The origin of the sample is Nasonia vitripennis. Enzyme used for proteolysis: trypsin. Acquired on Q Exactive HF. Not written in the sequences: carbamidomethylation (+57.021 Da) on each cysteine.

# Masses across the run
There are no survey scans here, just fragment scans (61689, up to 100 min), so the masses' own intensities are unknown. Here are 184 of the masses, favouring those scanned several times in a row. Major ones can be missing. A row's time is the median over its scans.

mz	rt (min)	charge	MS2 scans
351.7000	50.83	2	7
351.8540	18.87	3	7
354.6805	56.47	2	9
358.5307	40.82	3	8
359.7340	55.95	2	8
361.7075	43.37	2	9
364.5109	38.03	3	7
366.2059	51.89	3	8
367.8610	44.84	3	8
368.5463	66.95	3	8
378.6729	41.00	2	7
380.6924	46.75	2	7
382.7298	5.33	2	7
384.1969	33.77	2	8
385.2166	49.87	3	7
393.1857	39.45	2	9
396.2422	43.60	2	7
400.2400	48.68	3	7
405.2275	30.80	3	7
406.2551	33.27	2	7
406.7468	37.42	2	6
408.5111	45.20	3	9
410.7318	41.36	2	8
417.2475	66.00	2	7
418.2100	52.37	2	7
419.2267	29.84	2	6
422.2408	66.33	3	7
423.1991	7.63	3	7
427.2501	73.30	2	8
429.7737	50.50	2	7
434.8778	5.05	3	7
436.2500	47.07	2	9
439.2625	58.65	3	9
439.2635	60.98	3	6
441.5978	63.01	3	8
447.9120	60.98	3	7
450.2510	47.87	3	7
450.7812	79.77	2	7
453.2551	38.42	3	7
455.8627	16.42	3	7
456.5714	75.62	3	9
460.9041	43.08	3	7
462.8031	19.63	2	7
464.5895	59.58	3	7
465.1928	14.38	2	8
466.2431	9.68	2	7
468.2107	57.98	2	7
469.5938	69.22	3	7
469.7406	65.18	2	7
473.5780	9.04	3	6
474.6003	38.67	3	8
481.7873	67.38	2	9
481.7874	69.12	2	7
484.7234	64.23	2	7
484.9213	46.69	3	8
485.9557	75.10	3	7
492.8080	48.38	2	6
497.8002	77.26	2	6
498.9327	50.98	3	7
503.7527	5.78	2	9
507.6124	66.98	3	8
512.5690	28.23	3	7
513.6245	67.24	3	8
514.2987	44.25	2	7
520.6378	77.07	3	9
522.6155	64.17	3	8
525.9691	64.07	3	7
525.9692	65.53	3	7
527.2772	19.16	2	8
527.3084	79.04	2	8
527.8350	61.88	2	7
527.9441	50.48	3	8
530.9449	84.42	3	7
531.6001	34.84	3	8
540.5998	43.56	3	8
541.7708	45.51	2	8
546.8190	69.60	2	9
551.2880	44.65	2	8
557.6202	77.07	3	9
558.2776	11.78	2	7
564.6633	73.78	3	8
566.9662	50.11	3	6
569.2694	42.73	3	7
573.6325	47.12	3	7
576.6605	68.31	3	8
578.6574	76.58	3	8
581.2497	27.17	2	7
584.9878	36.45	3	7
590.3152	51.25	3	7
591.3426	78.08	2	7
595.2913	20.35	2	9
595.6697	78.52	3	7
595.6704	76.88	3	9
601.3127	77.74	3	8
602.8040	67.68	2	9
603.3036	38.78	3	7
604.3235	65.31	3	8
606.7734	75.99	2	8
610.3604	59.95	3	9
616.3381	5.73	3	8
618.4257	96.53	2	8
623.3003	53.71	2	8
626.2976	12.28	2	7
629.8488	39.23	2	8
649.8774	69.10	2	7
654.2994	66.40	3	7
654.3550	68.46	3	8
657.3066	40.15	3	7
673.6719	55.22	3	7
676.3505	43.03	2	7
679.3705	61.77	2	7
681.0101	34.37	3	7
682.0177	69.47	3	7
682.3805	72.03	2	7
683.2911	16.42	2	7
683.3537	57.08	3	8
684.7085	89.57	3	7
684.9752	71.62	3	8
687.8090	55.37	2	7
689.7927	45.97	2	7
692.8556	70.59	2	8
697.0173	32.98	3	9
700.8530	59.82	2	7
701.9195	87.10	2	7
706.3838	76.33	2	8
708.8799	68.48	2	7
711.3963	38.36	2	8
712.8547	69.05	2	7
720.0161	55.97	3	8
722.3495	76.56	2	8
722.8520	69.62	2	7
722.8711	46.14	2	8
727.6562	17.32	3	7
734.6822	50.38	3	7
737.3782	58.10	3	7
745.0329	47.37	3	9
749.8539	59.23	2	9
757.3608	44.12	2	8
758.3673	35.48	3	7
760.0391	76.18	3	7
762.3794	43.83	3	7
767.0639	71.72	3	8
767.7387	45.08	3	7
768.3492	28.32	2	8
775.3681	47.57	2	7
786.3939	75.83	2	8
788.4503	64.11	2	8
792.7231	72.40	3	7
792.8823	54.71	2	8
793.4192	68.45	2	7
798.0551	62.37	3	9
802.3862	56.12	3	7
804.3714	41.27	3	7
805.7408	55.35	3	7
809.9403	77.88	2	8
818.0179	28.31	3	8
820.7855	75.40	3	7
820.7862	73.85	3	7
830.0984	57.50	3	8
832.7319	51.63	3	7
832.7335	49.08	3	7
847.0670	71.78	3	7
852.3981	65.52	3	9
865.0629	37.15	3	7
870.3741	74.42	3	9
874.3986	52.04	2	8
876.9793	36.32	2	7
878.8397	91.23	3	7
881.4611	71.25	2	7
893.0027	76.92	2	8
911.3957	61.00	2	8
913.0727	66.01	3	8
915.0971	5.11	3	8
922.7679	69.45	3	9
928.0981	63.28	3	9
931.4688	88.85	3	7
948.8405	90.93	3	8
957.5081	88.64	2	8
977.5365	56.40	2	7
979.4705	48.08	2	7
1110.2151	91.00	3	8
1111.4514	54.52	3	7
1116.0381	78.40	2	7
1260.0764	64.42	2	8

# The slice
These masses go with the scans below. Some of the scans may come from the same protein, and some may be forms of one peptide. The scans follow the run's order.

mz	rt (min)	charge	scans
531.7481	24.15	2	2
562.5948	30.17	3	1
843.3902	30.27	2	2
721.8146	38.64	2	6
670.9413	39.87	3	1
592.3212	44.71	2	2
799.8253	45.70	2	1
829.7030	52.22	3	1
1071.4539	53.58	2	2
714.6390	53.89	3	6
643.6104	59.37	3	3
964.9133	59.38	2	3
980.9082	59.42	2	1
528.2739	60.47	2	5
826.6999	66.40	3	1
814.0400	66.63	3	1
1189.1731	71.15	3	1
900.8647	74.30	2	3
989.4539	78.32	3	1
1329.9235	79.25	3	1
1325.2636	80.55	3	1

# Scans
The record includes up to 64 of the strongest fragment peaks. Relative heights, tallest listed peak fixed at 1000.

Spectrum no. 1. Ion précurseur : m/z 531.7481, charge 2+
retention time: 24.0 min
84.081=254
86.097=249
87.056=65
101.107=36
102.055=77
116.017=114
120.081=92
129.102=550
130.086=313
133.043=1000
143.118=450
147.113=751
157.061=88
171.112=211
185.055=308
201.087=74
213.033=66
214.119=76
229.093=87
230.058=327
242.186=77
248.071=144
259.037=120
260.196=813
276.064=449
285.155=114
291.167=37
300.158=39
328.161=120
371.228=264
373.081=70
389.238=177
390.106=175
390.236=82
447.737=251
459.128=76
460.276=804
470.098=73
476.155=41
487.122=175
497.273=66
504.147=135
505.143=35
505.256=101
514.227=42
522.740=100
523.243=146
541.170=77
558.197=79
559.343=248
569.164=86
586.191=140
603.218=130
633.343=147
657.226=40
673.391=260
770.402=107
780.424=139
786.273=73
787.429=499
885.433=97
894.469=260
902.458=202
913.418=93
Leading candidate: CDNNVAELK
Conf.: 0.99
Next best: nothing close
Ion assignments: 133.043 a1; 260.196 y2; 460.276 y4; 147.113 y1; 129.102 y1-H2O; 787.429 y7; 143.118 internal VA-CO; 276.064 b2; 130.086 y1-NH3; 371.228 y3-H2O; 673.391 y6; 84.081 immonium K-NH3; 86.097 immonium L/I; 559.343 y5; 171.112 internal VA; 902.458 y8; 389.238 y3; 487.122 b4-NH3; 390.106 b3; 248.071 a2; 586.191 b5-NH3; 504.147 b4; 603.218 b5; 328.161 internal NNV; 285.155 internal NVA; 770.402 y7-NH3; 522.740 parent-H2O^2; 885.433 y8-NH3; 229.093 internal NN; 242.186 y2-H2O; 102.055 immonium E; 214.119 internal NV; 201.087 internal AE; 786.273 b7-NH3; 373.081 b3-NH3; 87.056 immonium N; 476.155 a4; 657.226 b6-NH3; 101.107 immonium K

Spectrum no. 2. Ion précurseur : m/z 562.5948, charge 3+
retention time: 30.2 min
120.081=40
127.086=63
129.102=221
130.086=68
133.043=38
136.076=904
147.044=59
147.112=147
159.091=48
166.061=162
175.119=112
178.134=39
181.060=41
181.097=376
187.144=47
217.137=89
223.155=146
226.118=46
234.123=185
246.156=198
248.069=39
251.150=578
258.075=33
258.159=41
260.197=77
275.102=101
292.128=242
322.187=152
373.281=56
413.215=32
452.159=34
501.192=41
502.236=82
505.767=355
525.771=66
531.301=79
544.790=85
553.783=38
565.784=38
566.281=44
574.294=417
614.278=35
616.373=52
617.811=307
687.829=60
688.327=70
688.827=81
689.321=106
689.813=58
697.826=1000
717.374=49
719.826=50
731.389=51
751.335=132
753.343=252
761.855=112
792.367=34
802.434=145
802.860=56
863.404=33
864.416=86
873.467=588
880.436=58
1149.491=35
Leading candidate: YQCSPGLAYDREAR
Conf.: 0.99
Next best: nothing close
Ion assignments: 697.826 y12^2; 136.076 immonium Y; 574.294 y10^2; 617.811 y11^2; 753.343 y13-NH3^2; 292.128 b2; 246.156 y2; 175.119 y1; 761.855 y13^2; 275.102 b2-NH3; 688.827 y12-H2O^2; 531.301 y4; 525.771 y9^2; 566.281 y10-NH3^2 isotope; 248.069 internal CS; 565.784 y10-NH3^2; 133.043 immonium C(cam); 452.159 b3; 792.367 y6-NH3; 863.404 y7-NH3
Probable co-eluting peptide: LHAADQDILK, 2+, precursor 562.31. Ions: 147.112 y1; 251.150 b2; 260.197 y2; 322.187 b3; 373.281 y3; 731.389 y6; 751.335 b7; 802.434 y7; 864.416 b8; 873.467 y8

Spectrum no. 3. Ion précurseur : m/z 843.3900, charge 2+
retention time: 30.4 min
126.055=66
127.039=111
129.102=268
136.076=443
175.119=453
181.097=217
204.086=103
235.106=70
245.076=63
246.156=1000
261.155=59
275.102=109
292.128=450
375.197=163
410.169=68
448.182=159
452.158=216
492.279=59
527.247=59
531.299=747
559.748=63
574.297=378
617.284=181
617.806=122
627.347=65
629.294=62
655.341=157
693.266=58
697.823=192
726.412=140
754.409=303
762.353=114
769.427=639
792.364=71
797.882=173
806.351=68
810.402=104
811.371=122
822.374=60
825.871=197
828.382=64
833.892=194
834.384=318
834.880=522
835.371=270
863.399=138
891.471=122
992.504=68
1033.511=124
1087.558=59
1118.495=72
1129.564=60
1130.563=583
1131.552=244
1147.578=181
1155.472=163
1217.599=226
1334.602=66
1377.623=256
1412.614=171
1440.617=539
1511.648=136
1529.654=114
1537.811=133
The same neutral mass as scan 2, in a different charge state and at about the same time. Recurring here: scan 2's b2, b3, y1, y2, y4, y10^2, y11^2 and y12^2.
Leading candidate: YQCSPGLAYDREAR
Conf.: 0.99
Next best: nothing close
Ion assignments: 246.156 y2; 531.299 y4; 1130.563 y10-NH3; 1440.617 b12; 834.880 parent-NH3^2; 175.119 y1; 292.128 b2; 136.076 immonium Y; 574.297 y10^2; 834.384 parent-H2O^2; 1377.623 y12-NH3; 1217.599 y11-NH3; 452.158 b3; 697.823 y12^2; 1147.578 y10; 1412.614 a12; 1155.472 b10; 375.197 y3; 863.399 y7-NH3; 1511.648 b13; 1033.511 y9-NH3; 617.806 y11^2; 275.102 b2-NH3; 792.364 y6-NH3; 235.106 internal AY; 806.351 b7; 629.294 y5-NH3; 1129.564 y10-H2O; 693.266 b6

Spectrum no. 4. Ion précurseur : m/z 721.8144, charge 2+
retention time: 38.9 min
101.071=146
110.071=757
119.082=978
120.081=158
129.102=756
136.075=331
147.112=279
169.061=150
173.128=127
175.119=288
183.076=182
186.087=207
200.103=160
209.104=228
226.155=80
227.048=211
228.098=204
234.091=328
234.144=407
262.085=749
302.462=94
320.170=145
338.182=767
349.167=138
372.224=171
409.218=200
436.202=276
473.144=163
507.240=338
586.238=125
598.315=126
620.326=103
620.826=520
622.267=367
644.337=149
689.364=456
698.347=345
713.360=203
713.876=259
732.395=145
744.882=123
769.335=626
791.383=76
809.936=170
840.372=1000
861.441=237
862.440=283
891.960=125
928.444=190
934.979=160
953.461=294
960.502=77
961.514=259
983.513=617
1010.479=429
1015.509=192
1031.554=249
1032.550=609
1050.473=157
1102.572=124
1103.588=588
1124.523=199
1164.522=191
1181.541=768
Leading candidate: TCGNGLAFDASDSK
Conf.: 0.99
Next best: nothing close
Ion assignments: 840.372 y8; 1181.541 y12; 129.102 y1-H2O; 262.085 b2; 769.335 y7; 1010.479 y10; 234.144 y2; 622.267 y6; 507.240 y5; 234.091 a2; 953.461 y9; 147.112 y1; 436.202 y4; 1124.523 y11; 1164.522 y12-NH3; 473.144 b5-NH3; 120.081 immonium F; 349.167 y3
Probable co-eluting peptide: SLHAAVETLTNQR, 2+, precursor 720.38. Ions: 175.119 y1; 338.182 b3; 409.218 b4; 732.395 y6; 861.441 y7

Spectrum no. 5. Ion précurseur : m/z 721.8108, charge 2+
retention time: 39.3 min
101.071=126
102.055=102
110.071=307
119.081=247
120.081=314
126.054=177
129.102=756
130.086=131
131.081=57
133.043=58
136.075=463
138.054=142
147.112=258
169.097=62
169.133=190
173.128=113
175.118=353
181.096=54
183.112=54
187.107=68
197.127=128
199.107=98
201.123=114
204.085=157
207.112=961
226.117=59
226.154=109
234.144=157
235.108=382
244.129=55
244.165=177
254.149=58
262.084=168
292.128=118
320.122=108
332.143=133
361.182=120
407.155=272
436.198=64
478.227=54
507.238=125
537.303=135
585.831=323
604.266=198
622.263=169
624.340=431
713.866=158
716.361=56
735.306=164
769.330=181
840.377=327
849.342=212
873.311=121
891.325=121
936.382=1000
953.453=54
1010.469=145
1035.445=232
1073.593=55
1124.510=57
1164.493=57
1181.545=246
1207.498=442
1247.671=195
Same precursor as scan 4 and at about the same time. Recurring here: that scan's y5, y6, y7, y8, y9, y10, y11 and y12.
Leading candidate: TCGNGLAFDASDSK
Conf.: 0.90
Next best: nothing close
Ion assignments: 936.382 b9; 129.102 y1-H2O; 840.377 y8; 120.081 immonium F; 147.112 y1; 1181.545 y12; 604.266 y6-H2O; 769.330 y7; 622.263 y6; 262.084 b2; 234.144 y2; 1010.469 y10; 332.143 y3-NH3; 130.086 y1-NH3; 507.238 y5; 436.198 y4; 133.043 immonium C(cam); 1124.510 y11; 1164.493 y12-NH3; 953.453 y9

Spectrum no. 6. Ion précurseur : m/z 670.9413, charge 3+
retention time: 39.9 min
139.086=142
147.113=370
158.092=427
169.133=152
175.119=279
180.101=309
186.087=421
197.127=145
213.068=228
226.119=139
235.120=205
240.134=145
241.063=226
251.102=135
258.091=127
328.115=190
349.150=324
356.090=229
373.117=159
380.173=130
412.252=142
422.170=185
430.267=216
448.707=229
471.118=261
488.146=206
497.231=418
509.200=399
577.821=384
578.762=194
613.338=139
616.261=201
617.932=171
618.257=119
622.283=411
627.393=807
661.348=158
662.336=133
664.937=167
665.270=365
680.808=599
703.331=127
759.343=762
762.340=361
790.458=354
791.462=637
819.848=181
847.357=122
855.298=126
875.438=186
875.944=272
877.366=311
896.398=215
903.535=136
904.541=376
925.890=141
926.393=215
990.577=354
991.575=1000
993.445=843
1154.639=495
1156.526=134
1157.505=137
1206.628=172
Leading candidate: CPDDYGFYPHHLSCDK
Conf.: 0.99
Next best: nothing close
Ion assignments: 993.445 y8; 759.343 y6; 680.808 y11^2; 497.231 y8^2; 622.283 y5; 509.200 y4; 147.113 y1; 665.270 parent-NH3^3; 762.340 y12^2; 877.366 y14^2; 448.707 y7^2; 926.393 y15^2 isotope; 896.398 y7; 488.146 b4; 578.762 y9^2; 328.115 internal PDD; 422.170 y3; 819.848 y13^2; 664.937 parent-H2O^3; 373.117 b3; 925.890 y15^2; 1156.526 y9; 380.173 y6^2; 258.091 b2; 855.298 b7
Probable co-eluting peptide: NAYSLYPNKLR, 2+, precursor 669.86. Ions: 175.119 y1; 186.087 b2; 349.150 b3; 627.393 y5; 790.458 y6; 903.535 y7; 990.577 y8

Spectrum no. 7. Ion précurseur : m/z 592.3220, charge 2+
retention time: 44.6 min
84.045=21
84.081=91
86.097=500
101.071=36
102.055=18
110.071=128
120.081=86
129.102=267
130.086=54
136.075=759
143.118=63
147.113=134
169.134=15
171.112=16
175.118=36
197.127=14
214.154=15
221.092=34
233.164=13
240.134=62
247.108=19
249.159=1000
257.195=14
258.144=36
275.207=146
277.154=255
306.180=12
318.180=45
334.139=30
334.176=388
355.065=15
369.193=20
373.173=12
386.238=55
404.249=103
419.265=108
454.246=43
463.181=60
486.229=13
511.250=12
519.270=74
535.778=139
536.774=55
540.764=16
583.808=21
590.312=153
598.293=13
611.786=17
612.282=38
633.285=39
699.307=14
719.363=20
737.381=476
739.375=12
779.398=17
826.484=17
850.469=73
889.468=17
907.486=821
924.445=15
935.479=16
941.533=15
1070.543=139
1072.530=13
Leading candidate: LYGIFADEKK
Conf.: 0.99
Next best: nothing close
Ion assignments: 249.159 a2; 907.486 y8; 136.075 immonium Y; 86.097 immonium L/I; 737.381 y6; 334.176 b3; 129.102 y1-H2O; 277.154 b2; 590.312 y5; 275.207 y2; 535.778 y9^2; 1070.543 y9; 147.113 y1; 404.249 y3; 84.081 immonium K-NH3; 120.081 immonium F; 519.270 y4; 850.469 y7; 143.118 internal GI-CO; 240.134 internal EK-H2O; 463.181 internal FADE; 386.238 y3-H2O; 130.086 y1-NH3; 318.180 internal GIF; 454.246 y8^2; 258.144 internal EK; 221.092 internal YG; 334.139 internal FAD; 84.045 immonium E-H2O; 583.808 parent-NH3^2; 369.193 y6^2; 102.055 immonium E; 889.468 y8-H2O; 171.112 internal GI; 257.195 y2-H2O; 306.180 a3; 373.173 internal DEK

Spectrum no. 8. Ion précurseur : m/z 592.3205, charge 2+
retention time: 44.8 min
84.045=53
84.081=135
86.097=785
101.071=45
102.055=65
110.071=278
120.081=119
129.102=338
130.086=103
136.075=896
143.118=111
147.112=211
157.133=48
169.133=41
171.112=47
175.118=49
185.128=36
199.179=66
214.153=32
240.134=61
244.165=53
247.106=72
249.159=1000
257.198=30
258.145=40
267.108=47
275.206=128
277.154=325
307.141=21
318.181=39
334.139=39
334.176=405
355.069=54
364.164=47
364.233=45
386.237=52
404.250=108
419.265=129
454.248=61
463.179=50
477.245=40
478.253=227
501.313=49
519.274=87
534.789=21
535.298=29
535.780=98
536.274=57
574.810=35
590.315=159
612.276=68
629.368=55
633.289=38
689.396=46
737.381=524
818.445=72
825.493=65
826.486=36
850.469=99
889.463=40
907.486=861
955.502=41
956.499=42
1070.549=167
The same precursor as scan 7 and at about the same time. Shared peaks include that scan's y4, y5, y6, y7, y8, y8^2, y9 and y9^2.
Leading candidate: LYGIFADEKK
Conf.: 0.99
Next best: nothing close
Ion assignments: 249.159 a2; 136.075 immonium Y; 907.486 y8; 86.097 immonium L/I; 737.381 y6; 334.176 b3; 129.102 y1-H2O; 277.154 b2; 147.112 y1; 1070.549 y9; 590.315 y5; 84.081 immonium K-NH3; 275.206 y2; 120.081 immonium F; 143.118 internal GI-CO; 404.250 y3; 130.086 y1-NH3; 850.469 y7; 535.780 y9^2; 519.274 y4; 102.055 immonium E; 240.134 internal EK-H2O; 454.248 y8^2; 84.045 immonium E-H2O; 386.237 y3-H2O; 463.179 internal FADE; 171.112 internal GI; 258.145 internal EK; 318.181 internal GIF; 334.139 internal FAD; 257.198 y2-H2O

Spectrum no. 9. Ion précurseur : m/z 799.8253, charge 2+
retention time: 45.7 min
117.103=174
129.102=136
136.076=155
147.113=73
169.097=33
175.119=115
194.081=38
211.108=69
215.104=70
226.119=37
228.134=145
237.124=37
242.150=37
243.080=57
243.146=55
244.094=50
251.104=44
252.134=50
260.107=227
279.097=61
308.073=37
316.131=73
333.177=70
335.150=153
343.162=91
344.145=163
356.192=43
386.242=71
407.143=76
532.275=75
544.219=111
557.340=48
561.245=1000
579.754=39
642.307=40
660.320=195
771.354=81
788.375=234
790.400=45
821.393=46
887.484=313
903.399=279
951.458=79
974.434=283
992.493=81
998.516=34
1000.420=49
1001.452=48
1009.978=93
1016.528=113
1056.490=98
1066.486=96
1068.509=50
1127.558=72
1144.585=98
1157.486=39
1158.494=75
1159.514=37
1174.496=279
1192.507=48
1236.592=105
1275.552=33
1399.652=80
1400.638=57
Leading candidate: VCM[Oxidation]W[Dioxidation]ADQVPECR
Conf.: 0.90
Next best: nothing close
Ion assignments: 561.245 y4; 974.434 y8; 1174.496 y9-H2O; 903.399 y7; 788.375 y6; 260.107 b2; 660.320 y5; 335.150 y2; 228.134 internal QV; 175.119 y1; 544.219 y4-NH3; 343.162 internal DQV; 771.354 y6-NH3; 407.143 b3; 244.094 internal DQ; 1192.507 y9; 642.307 y5-H2O; 308.073 internal CM[Oxidation]

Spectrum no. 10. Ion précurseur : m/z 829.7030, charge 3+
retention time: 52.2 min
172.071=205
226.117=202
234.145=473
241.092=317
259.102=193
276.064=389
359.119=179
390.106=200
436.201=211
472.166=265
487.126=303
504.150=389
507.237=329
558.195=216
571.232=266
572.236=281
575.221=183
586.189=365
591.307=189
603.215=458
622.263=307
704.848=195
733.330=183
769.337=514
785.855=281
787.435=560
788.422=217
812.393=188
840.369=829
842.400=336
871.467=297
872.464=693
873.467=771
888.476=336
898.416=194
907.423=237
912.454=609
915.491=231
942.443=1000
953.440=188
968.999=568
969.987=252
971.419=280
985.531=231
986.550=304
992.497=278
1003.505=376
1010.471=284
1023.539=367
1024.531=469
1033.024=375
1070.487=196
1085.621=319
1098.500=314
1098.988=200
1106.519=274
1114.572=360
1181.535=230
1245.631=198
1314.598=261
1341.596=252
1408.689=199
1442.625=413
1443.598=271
Leading candidate: CDNNVAELKTCGNGLAFDASDSK with an M+1 precursor
Conf.: 0.99
Next best: nothing close
Ion assignments: 942.443 y18^2; 840.369 y8; 769.337 y7; 234.145 y2; 603.215 b5; 1442.625 y14; 504.150 b4; 276.064 b2; 586.189 b5-NH3; 842.400 y16^2; 507.237 y5; 622.263 y6; 487.126 b4-NH3; 1010.471 y10; 785.855 y15^2; 1106.519 y11-H2O; 1181.535 y12; 436.201 y4; 390.106 b3; 898.416 y17-NH3^2; 953.440 y9; 575.221 a5

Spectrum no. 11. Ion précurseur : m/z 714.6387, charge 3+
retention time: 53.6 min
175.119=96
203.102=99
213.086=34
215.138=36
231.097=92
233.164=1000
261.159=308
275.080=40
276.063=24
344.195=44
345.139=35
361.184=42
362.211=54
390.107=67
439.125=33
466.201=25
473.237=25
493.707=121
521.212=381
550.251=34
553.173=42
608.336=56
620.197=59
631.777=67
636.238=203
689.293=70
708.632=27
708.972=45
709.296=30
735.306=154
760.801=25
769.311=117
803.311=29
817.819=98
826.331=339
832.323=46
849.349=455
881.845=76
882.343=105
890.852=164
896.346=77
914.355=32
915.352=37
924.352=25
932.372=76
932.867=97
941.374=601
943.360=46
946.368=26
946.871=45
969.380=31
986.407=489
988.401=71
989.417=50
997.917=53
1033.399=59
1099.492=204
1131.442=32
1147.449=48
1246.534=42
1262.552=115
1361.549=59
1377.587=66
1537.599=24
Leading candidate: FLTENCDYLHNVDCGER
Conf.: 0.99
Next best: nothing close
Ion assignments: 233.164 a2; 941.374 y15^2; 986.407 y8; 849.349 y7; 521.212 y4; 826.331 y13^2; 261.159 b2; 1099.492 y9; 636.238 y5; 890.852 y14^2; 735.306 y6; 493.707 y8^2; 769.311 y12^2; 1262.552 y10; 882.343 y14-NH3^2; 203.102 internal TE-CO; 817.819 y13-NH3^2; 932.867 y15-NH3^2; 175.119 y1; 231.097 internal TE; 932.372 y15-H2O^2; 881.845 y14-H2O^2; 689.293 y11^2; 390.107 internal NCD; 631.777 y10^2; 1377.587 y11; 997.917 y16^2; 832.323 y7-NH3; 708.972 parent-H2O^3 isotope; 344.195 b3-H2O; 361.184 y3; 553.173 internal NCDY; 275.080 internal NC; 215.138 internal LT; 345.139 internal TEN; 213.086 internal TE-H2O; 550.251 y9^2; 439.125 internal CDY; 969.380 y8-NH3; 708.632 parent-H2O^3; 760.801 y12-NH3^2; 473.237 b4-H2O; 466.201 internal HNVD; 276.063 internal CD; 1537.599 y12

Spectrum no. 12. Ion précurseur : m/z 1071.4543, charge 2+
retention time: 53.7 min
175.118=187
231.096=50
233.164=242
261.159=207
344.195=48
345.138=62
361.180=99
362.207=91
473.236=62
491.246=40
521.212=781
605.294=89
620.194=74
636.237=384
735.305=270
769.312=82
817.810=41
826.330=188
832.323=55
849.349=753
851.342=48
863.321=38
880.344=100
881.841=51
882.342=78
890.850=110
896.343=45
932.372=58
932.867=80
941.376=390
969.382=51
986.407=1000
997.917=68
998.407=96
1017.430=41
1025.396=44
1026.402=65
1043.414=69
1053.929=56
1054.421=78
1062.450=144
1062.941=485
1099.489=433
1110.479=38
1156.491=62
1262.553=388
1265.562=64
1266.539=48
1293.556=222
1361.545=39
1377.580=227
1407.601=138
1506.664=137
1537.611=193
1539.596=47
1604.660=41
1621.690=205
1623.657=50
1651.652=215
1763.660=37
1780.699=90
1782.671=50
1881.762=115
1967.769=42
The same neutral mass as scan 11, at another charge and at about the same time. Shared peaks include that scan's y10, y11, y12, y12^2, y13^2, y14^2, y15^2 and y16^2.
Leading candidate: FLTENCDYLHNVDCGER
Conf.: 0.99
Next best: nothing close
Ion assignments: 986.407 y8; 521.212 y4; 849.349 y7; 1062.941 parent-NH3^2; 1099.489 y9; 941.376 y15^2; 1262.553 y10; 636.237 y5; 735.305 y6; 233.164 a2; 1377.580 y11; 1293.556 b10; 1651.652 y13; 261.159 b2; 1621.690 b13; 1537.611 y12; 826.330 y13^2; 175.118 y1; 1062.450 parent-H2O^2; 1407.601 b11; 1506.664 b12; 890.850 y14^2; 880.344 b7; 361.180 y3; 362.207 b3; 1780.699 y14; 605.294 b5; 769.312 y12^2; 932.867 y15-NH3^2; 882.342 y14-NH3^2; 1043.414 b8; 997.917 y16^2; 1265.562 a10; 473.236 b4-H2O; 1156.491 b9; 345.138 internal TEN; 932.372 y15-H2O^2; 832.323 y7-NH3; 881.841 y14-H2O^2; 969.382 y8-NH3; 231.096 internal TE; 344.195 b3-H2O; 1025.396 b8-H2O; 1967.769 b16; 1604.660 b13-NH3; 817.810 y13-NH3^2; 491.246 b4; 863.321 b7-NH3; 1763.660 y14-NH3

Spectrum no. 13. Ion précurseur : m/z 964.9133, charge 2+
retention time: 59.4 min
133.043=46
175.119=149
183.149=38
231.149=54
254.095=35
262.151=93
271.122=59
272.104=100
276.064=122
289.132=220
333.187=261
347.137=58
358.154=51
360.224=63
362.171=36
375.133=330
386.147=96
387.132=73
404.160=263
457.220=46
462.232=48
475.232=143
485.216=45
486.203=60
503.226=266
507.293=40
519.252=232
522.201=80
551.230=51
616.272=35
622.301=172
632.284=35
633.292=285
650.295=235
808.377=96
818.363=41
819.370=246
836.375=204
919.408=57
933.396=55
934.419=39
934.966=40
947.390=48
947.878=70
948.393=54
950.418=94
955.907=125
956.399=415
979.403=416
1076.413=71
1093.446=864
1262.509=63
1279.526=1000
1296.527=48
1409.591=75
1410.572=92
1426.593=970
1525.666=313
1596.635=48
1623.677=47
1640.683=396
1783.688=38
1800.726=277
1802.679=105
Leading candidate: KCDVFWNCWNGEASR
Conf.: 0.99
Next best: nothing close
Ion assignments: 1279.526 y10; 1426.593 y11; 1093.446 y9; 979.403 y8; 956.399 parent-NH3^2; 1640.683 y13; 375.133 internal CDV; 1525.666 y12; 633.292 y6; 1800.726 y14; 503.226 b4; 404.160 b3; 333.187 y3; 819.370 y7; 650.295 b5; 519.252 y5; 289.132 b2; 836.375 b6; 622.301 a5; 175.119 y1; 475.232 a4; 955.907 parent-H2O^2; 276.064 internal CD; 272.104 b2-NH3; 386.147 b3-H2O; 808.377 a6; 950.418 b7; 262.151 y2; 1410.572 b10; 522.201 internal CDVF; 387.132 b3-NH3; 1076.413 y9-NH3; 1262.509 y10-NH3; 486.203 b4-NH3; 271.122 b2-H2O; 933.396 b7-NH3; 1296.527 b9; 1596.635 b12; 462.232 y4; 133.043 immonium C(cam); 485.216 b4-H2O; 818.363 b6-H2O; 1783.688 y14-NH3; 362.171 internal DVF; 632.284 b5-H2O; 616.272 y6-NH3

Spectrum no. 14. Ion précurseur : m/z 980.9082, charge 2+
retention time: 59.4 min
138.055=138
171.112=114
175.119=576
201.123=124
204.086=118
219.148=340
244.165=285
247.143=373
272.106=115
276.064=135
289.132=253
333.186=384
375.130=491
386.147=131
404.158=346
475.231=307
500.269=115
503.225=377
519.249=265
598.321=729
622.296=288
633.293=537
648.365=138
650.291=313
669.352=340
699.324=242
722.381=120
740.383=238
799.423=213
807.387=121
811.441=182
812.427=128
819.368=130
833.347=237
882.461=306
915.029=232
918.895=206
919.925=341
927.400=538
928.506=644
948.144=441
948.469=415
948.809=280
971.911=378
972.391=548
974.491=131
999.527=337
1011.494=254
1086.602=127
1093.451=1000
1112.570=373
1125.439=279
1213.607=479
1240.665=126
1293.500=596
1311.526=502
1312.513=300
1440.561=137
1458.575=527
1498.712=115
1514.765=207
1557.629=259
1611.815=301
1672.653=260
Compared with scan 13, this peptide measures about 31.99 Da heavier. Recurring here: that scan's b4, b5, y1, y3, y5, y6, y7 and y9. Moved by the same mass: scan 13's y10 to 1311.526, y11 to 1458.575, y12 to 1557.629, y13 to 1672.653.
Leading candidate: KCDVFW[Dioxidation]NCWNGEASR
Conf.: 0.90
Next best: nothing close
Ion assignments: 1093.451 y9; 1293.500 y10-H2O; 175.119 y1; 972.391 parent-NH3^2; 633.293 y6; 1458.575 y11; 1311.526 y10; 375.130 internal CDV; 333.186 y3; 503.225 b4; 404.158 b3; 650.291 b5; 475.231 a4; 622.296 a5; 519.249 y5; 1672.653 y13; 1557.629 y12; 289.132 b2; 1440.561 y11-H2O; 386.147 b3-H2O; 819.368 y7; 272.106 b2-NH3

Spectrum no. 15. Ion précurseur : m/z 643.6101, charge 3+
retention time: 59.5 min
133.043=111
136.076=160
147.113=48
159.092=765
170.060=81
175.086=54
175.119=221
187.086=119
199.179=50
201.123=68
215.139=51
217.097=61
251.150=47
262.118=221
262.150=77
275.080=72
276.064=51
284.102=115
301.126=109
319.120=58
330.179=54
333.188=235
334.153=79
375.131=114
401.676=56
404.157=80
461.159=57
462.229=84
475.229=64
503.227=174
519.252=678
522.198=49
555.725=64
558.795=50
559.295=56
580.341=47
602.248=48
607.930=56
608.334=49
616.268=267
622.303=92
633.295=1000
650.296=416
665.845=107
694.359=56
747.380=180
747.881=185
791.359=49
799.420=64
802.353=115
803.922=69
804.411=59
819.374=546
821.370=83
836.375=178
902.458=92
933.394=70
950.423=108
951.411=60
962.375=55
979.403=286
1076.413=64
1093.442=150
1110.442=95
Same neutral mass as scan 13, in a different charge state and at about the same time. Recurring here: that scan's y2, y3, y4, y5, y6, y7, y8 and y9.
Leading candidate: KCDVFWNCWNGEASR
Conf.: 0.99
Next best: nothing close
Ion assignments: 633.295 y6; 159.092 immonium W; 519.252 y5; 819.374 y7; 650.296 b5; 979.403 y8; 616.268 y6-NH3; 333.188 y3; 175.119 y1; 836.375 b6; 503.227 b4; 1093.442 y9; 802.353 y7-NH3; 375.131 internal CDV; 133.043 immonium C(cam); 301.126 internal WN; 950.423 b7; 1110.442 b8; 622.303 a5; 462.229 y4; 404.157 b3; 334.153 internal FW; 262.150 y2; 275.080 internal NC; 933.394 b7-NH3; 1076.413 y9-NH3; 555.725 b8^2; 475.229 a4; 461.159 internal WNC; 401.676 y7-NH3^2; 962.375 y8-NH3; 276.064 internal CD; 522.198 internal CDVF

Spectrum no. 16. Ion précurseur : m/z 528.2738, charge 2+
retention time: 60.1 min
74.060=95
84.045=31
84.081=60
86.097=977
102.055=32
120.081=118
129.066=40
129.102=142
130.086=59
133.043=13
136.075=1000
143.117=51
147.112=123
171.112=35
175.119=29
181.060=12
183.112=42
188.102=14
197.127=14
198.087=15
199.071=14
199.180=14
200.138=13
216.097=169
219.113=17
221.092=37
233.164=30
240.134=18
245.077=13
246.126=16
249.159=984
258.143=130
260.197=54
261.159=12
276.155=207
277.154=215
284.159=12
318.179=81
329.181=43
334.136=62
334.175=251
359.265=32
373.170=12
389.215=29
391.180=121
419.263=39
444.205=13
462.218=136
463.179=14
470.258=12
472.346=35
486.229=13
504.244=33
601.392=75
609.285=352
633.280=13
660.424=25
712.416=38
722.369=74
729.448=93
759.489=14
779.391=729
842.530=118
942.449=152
Compared with scan 8, this peptide measures about 128.09 Da lighter. Shared peaks include that scan's b2, b3 and y1. Moved by the same mass: that scan's y3 to 276.155 (y2 here), y4 to 391.180 (y3 here), y5 to 462.218 (y4 here), y6 to 609.285 (y5 here), y7 to 722.369 (y6 here).
Leading candidate: LYGIFADEK
Conf.: 0.99
Next best: nothing close
Ion assignments: 136.075 immonium Y; 249.159 a2; 86.097 immonium L/I; 779.391 y7; 609.285 y5; 334.175 b3; 277.154 b2; 276.155 y2; 942.449 y8; 129.102 y1-H2O; 462.218 y4; 258.143 y2-H2O; 147.112 y1; 391.180 y3; 120.081 immonium F; 318.179 internal GIF; 722.369 y6; 334.136 internal FAD; 84.081 immonium K-NH3; 130.086 y1-NH3; 143.117 internal GI-CO; 221.092 internal YG; 171.112 internal GI; 102.055 immonium E; 84.045 immonium E-H2O; 233.164 internal IF-CO; 389.215 internal GIFA; 219.113 internal FA; 463.179 internal FADE; 444.205 y4-H2O; 245.077 internal DE; 261.159 internal IF; 373.170 y3-H2O

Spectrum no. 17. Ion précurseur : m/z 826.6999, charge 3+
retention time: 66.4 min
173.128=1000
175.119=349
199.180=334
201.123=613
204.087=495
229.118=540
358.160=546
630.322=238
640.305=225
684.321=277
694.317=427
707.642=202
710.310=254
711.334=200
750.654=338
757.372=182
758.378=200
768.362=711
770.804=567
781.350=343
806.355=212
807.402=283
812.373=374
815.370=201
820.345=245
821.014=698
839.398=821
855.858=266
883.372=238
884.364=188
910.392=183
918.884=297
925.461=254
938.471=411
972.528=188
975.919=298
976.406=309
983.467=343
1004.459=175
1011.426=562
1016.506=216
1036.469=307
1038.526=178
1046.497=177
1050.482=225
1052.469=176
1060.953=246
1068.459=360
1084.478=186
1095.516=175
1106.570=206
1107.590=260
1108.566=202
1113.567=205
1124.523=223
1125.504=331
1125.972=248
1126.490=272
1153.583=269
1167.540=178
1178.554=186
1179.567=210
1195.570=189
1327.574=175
Leading candidate: no peptide assigned

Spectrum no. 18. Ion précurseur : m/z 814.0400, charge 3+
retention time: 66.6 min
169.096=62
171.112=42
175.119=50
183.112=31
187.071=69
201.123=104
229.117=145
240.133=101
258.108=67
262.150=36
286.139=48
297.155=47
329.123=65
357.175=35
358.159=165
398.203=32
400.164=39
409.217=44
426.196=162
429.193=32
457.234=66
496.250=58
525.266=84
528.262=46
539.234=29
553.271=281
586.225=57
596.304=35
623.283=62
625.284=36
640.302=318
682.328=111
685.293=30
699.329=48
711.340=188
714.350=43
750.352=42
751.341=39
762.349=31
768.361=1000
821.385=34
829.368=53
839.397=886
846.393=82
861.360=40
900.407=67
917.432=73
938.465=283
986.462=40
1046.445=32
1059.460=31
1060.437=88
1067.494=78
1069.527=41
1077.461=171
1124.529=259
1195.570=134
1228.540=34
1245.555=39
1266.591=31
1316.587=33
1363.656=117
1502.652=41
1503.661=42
Leading candidate: VEEVANGFACPAAGEVAGASGSFSR
Conf.: 0.90
Next best: nothing close
Ion assignments: 768.361 y8; 839.397 y9; 640.302 y6; 938.465 y10; 553.271 y5; 1124.529 y12; 711.340 y7; 1077.461 b10; 358.159 b3; 426.196 internal PAAGE; 229.117 b2; 1195.570 y13; 1363.656 y15; 682.328 y15^2; 201.123 a2; 240.133 internal PAA; 1060.437 b10-NH3; 525.266 internal PAAGEV; 846.393 b8; 917.432 b9; 187.071 internal GE; 258.108 internal AGE; 900.407 b9-NH3; 623.283 y6-NH3; 169.096 internal PA; 496.250 y4; 829.368 b8-NH3; 175.119 y1; 286.139 internal GEV; 699.329 b7; 297.155 internal PAAG; 528.262 b5; 409.217 y3; 750.352 y8-H2O; 171.112 internal VA; 1503.661 b15 isotope; 1502.652 b15; 400.164 internal ACPA; 1245.555 b12; 751.341 y8-NH3; 625.284 b6-NH3; 262.150 y2; 357.175 internal AGEV; 821.385 y9-H2O; 1316.587 b13; 429.193 internal EEVA; 762.349 y16^2; 1059.460 b10-H2O; 1266.591 y14

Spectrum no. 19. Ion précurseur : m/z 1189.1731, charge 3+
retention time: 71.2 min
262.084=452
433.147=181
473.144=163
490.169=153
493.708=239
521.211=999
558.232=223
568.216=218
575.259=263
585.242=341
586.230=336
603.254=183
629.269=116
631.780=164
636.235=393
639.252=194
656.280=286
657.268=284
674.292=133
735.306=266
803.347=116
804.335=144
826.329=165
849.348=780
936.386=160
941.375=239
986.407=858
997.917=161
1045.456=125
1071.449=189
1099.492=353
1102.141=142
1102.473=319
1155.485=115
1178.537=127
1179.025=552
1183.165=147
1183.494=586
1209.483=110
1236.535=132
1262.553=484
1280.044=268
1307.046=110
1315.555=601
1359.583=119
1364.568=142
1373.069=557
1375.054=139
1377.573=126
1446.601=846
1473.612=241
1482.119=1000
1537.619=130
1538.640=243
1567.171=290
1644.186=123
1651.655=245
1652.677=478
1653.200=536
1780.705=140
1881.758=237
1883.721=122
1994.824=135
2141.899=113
Compared with scan 11, the neutral mass is about 1423.60 Da heavier. Recurring here: scan 11's y9, y10, y10^2, y11, y12, y13^2, y15^2 and y16^2.
Leading candidate: TCGNGLAFDASDSKFLTENCDYLHNVDCGER
Conf.: 0.99
Next best: nothing close
Ion assignments: 1482.119 y25^2; 521.211 y4; 986.407 y8; 1446.601 y24^2; 849.348 y7; 1315.555 y22^2; 1183.494 parent-NH3^3; 1373.069 y23^2; 1179.025 y19^2; 1262.553 y10; 262.084 b2; 636.235 y5; 1099.492 y9; 585.242 b6-H2O; 586.230 b6-NH3; 1102.473 y29^3 isotope; 1567.171 y27^2; 656.280 b7-H2O; 657.268 b7-NH3; 1280.044 y21^2; 735.306 y6; 575.259 a6; 1651.655 y13; 1473.612 y25-NH3^2; 941.375 y15^2; 493.708 y8^2; 1881.758 y15; 1071.449 y17^2; 603.254 b6; 433.147 b4; 826.329 y13^2; 631.780 y10^2; 473.144 b5-NH3; 997.917 y16^2; 936.386 b9; 490.169 b5; 1183.165 parent-H2O^3; 804.335 b8-NH3; 1364.568 y23-NH3^2; 1102.141 y29^3; 1780.705 y14; 1994.824 y16; 674.292 b7; 1236.535 y20^2; 1537.619 y12; 1377.573 y11; 1644.186 y29-NH3^2; 1359.583 y11-H2O; 803.347 b8-H2O; 1155.485 y30^3; 2141.899 y17; 1209.483 b12; 1307.046 y22-NH3^2

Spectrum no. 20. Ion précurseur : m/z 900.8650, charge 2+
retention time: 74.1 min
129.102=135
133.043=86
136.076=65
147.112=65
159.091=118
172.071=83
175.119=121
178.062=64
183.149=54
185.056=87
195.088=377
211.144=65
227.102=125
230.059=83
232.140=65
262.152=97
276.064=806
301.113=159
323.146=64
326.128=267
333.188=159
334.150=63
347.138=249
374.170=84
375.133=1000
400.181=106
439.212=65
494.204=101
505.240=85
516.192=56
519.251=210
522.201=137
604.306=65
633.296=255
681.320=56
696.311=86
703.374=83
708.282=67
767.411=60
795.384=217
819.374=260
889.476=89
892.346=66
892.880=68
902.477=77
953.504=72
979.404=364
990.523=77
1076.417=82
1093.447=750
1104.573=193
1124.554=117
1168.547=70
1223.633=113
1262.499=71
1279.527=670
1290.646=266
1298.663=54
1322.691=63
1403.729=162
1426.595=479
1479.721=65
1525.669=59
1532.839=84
Relative to scan 15, this peptide measures about 128.09 Da lighter. The peaks in common include that scan's y1, y2, y3, y5, y6, y7, y8 and y9. Shifted by that mass: that scan's b3 to 276.064 (b2 here), b4 to 375.133 (b3 here), b5 to 522.201 (b4 here), b6 to 708.282 (b5 here).
Leading candidate: CDVFWNCWNGEASR
Conf.: 0.99
Next best: nothing close
Ion assignments: 375.133 b3; 276.064 b2; 1093.447 y9; 1279.527 y10; 1426.595 y11; 979.404 y8; 819.374 y7; 633.296 y6; 347.138 a3; 519.251 y5; 301.113 internal NGE; 333.188 y3; 522.201 b4; 175.119 y1; 159.091 immonium W; 494.204 a4; 262.152 y2; 133.043 a1; 172.071 internal NG; 1076.417 y9-NH3; 1262.499 y10-NH3; 708.282 b5; 892.346 parent-NH3^2; 1525.669 y12
Probable co-eluting peptide: GHMIQEVPEFPLVVSDKIQEYNK, 3+, precursor 900.80. Ions: 147.112 y1; 195.088 b2; 326.128 b3; 439.212 b4; 681.320 y5; 696.311 b6; 795.384 b7; 1124.554 y9; 1168.547 b10; 1223.633 y10; 1322.691 y11; 1532.839 y13

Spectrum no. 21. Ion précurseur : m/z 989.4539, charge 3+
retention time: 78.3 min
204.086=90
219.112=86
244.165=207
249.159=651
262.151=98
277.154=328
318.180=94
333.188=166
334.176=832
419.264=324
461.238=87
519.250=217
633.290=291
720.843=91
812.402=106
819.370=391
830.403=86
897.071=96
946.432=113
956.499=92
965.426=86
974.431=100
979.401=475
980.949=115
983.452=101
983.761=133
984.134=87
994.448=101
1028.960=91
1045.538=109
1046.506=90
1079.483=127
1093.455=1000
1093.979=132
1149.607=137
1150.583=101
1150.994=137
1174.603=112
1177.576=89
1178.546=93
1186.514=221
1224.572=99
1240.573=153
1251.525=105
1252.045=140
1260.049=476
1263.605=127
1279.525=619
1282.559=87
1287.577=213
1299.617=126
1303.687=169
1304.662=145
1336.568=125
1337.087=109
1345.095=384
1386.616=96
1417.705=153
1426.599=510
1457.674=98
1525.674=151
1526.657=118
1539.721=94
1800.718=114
Leading candidate: LYGIFADEKKCDVFWNCWNGEASR with an M+1 precursor
Conf.: 0.99
Next best: nothing close
Ion assignments: 1093.455 y9; 334.176 b3; 249.159 a2; 1279.525 y10; 1426.599 y11; 1260.049 y20^2; 979.401 y8; 819.370 y7; 1345.095 y22^2; 277.154 b2; 633.290 y6; 1186.514 y19^2; 519.250 y5; 333.188 y3; 1525.674 y12; 1150.994 y18^2; 1336.568 y22-NH3^2; 1800.718 y14; 1251.525 y20-NH3^2; 983.452 parent-NH3^3; 262.151 y2; 897.071 y22^3; 318.180 internal GIF; 1028.960 y16^2; 720.843 b12^2; 219.112 internal FA

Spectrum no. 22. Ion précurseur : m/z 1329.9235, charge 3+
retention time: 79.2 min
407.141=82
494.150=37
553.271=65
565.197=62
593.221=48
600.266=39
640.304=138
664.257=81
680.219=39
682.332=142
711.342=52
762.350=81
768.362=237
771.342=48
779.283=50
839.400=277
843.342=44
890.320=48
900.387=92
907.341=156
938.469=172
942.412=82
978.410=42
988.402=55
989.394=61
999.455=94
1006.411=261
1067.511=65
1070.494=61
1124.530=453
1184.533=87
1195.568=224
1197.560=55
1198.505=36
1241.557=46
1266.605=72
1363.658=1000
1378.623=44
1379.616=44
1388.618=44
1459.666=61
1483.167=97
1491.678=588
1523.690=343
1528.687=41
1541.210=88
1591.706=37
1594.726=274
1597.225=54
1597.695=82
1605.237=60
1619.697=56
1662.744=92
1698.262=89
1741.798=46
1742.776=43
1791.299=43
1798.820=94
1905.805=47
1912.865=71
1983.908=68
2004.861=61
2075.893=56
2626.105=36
Against scan 18, the neutral mass is about 1547.65 Da heavier. Shared peaks include that scan's y9, y10, y12, y13, y14, y15, y15^2 and y16^2. Shifted by that mass: that scan's b3 to 1905.805 (b15 here), b5 to 2075.893 (b17 here).
Leading candidate: VCM[Oxidation]WADQVPECRVEEVANGFACPAAGEVAGASGSFSR
Conf.: 0.99
Next best: nothing close
Ion assignments: 1363.658 y15; 1491.678 y29^2; 1124.530 y12; 1523.690 y16; 839.400 y9; 1594.726 y17; 1006.411 b8; 768.362 y8; 1195.568 y13; 938.469 y10; 907.341 b7; 682.332 y15^2; 640.304 y6; 1483.167 y29-NH3^2; 1798.820 y19; 1662.744 y32^2; 1698.262 y33^2; 1541.210 y30^2; 407.141 b3; 942.412 b8-CH4SO; 664.257 b5; 762.350 y16^2; 1266.605 y14; 1912.865 y20; 1983.908 y21; 1067.511 y11; 553.271 y5; 2004.861 b16; 1605.237 y31^2; 2075.893 b17; 988.402 b8-H2O; 711.342 y7; 779.283 b6; 593.221 b4; 771.342 internal PECRVE; 890.320 b7-NH3; 1905.805 b15; 1741.798 y18; 1378.623 y27^2; 843.342 b7-CH4SO; 1791.299 y34^2; 978.410 a8; 494.150 internal CM[Oxidation]W

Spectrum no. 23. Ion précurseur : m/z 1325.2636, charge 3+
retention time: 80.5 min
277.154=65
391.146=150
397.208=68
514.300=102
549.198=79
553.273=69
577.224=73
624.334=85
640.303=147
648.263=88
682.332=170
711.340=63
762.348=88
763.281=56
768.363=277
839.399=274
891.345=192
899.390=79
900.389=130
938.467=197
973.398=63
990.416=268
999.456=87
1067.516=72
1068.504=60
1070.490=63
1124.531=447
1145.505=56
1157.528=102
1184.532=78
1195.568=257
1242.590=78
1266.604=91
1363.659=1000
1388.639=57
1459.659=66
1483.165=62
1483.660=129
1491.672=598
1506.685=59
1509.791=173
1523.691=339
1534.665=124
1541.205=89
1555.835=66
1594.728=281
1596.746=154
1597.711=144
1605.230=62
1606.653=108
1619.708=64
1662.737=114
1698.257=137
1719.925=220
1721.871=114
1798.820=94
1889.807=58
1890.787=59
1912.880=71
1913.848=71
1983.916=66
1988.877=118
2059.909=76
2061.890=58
Leading candidate: VCMWADQVPECRVEEVANGFACPAAGEVAGASGSFSR with an M+2 precursor
Conf.: 0.99
Next best: nothing close
Ion assignments: 1363.659 y15; 1491.672 y29^2; 1124.531 y12; 1523.691 y16; 1594.728 y17; 768.363 y8; 839.399 y9; 990.416 b8; 1195.568 y13; 938.467 y10; 891.345 b7; 682.332 y15^2; 391.146 b3; 640.303 y6; 1698.257 y33^2; 1483.660 y29-NH3^2 isotope; 1988.877 b16; 1662.737 y32^2; 1798.820 y19; 1266.604 y14; 1541.205 y30^2; 762.348 y16^2; 648.263 b5; 549.198 internal CMWA; 2059.909 b17; 577.224 b4; 1067.516 y11; 553.273 y5; 711.340 y7; 973.398 b8-NH3; 1483.165 y29-NH3^2; 1605.230 y31^2; 1889.807 b15; 763.281 b6

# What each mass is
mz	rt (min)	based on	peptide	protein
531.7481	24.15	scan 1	CDNNVAELK	Chitin-binding type-2 domain-containing protein (A0A7M7QKG8)
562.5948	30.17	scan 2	YQCSPGLAYDREAR	Chitin-binding type-2 domain-containing protein (A0A7M7QKG8)
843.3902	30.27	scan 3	YQCSPGLAYDREAR	Chitin-binding type-2 domain-containing protein (A0A7M7QKG8)
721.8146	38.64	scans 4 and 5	TCGNGLAFDASDSK	Chitin-binding type-2 domain-containing protein (A0A7M7QKG8)
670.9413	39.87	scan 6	CPDDYGFYPHHLSCDK	Chitin-binding type-2 domain-containing protein (A0A7M7QKG8)
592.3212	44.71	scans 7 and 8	LYGIFADEKK	Chitin-binding type-2 domain-containing protein (A0A7M7QKG8)
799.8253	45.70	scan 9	VCM[Oxidation]W[Dioxidation]ADQVPECR	Chitin-binding type-2 domain-containing protein (A0A7M7QKG8)
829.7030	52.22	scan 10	CDNNVAELKTCGNGLAFDASDSK with an M+1 precursor	Chitin-binding type-2 domain-containing protein (A0A7M7QKG8)
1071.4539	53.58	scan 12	FLTENCDYLHNVDCGER	Chitin-binding type-2 domain-containing protein (A0A7M7QKG8)
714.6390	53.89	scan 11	FLTENCDYLHNVDCGER	Chitin-binding type-2 domain-containing protein (A0A7M7QKG8)
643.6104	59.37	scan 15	KCDVFWNCWNGEASR	Chitin-binding type-2 domain-containing protein (A0A7M7QKG8)
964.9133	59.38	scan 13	KCDVFWNCWNGEASR	Chitin-binding type-2 domain-containing protein (A0A7M7QKG8)
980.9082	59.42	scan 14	KCDVFW[Dioxidation]NCWNGEASR	Chitin-binding type-2 domain-containing protein (A0A7M7QKG8)
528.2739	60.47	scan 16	LYGIFADEK	Chitin-binding type-2 domain-containing protein (A0A7M7QKG8)
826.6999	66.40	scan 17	no label	-
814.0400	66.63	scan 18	VEEVANGFACPAAGEVAGASGSFSR	Chitin-binding type-2 domain-containing protein (A0A7M7QKG8)
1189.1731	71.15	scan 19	TCGNGLAFDASDSKFLTENCDYLHNVDCGER	Chitin-binding type-2 domain-containing protein (A0A7M7QKG8)
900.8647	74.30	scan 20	CDVFWNCWNGEASR	Chitin-binding type-2 domain-containing protein (A0A7M7QKG8)
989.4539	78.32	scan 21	LYGIFADEKKCDVFWNCWNGEASR with an M+1 precursor	Chitin-binding type-2 domain-containing protein (A0A7M7QKG8)
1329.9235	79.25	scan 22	VCM[Oxidation]WADQVPECRVEEVANGFACPAAGEVAGASGSFSR	Chitin-binding type-2 domain-containing protein (A0A7M7QKG8)
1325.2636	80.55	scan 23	VCMWADQVPECRVEEVANGFACPAAGEVAGASGSFSR with an M+2 precursor	Chitin-binding type-2 domain-containing protein (A0A7M7QKG8)

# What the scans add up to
- Scans 1, 2, 3, 4, 5, 6, 7, 8, 9, 10, 11, 12, 13, 14, 15, 16, 18, 19, 20, 21, 22 and 23: 15 peptides of Chitin-binding type-2 domain-containing protein (A0A7M7QKG8). These scans cover residues 32-47, 51-90 and 105-179 of its 278 residues.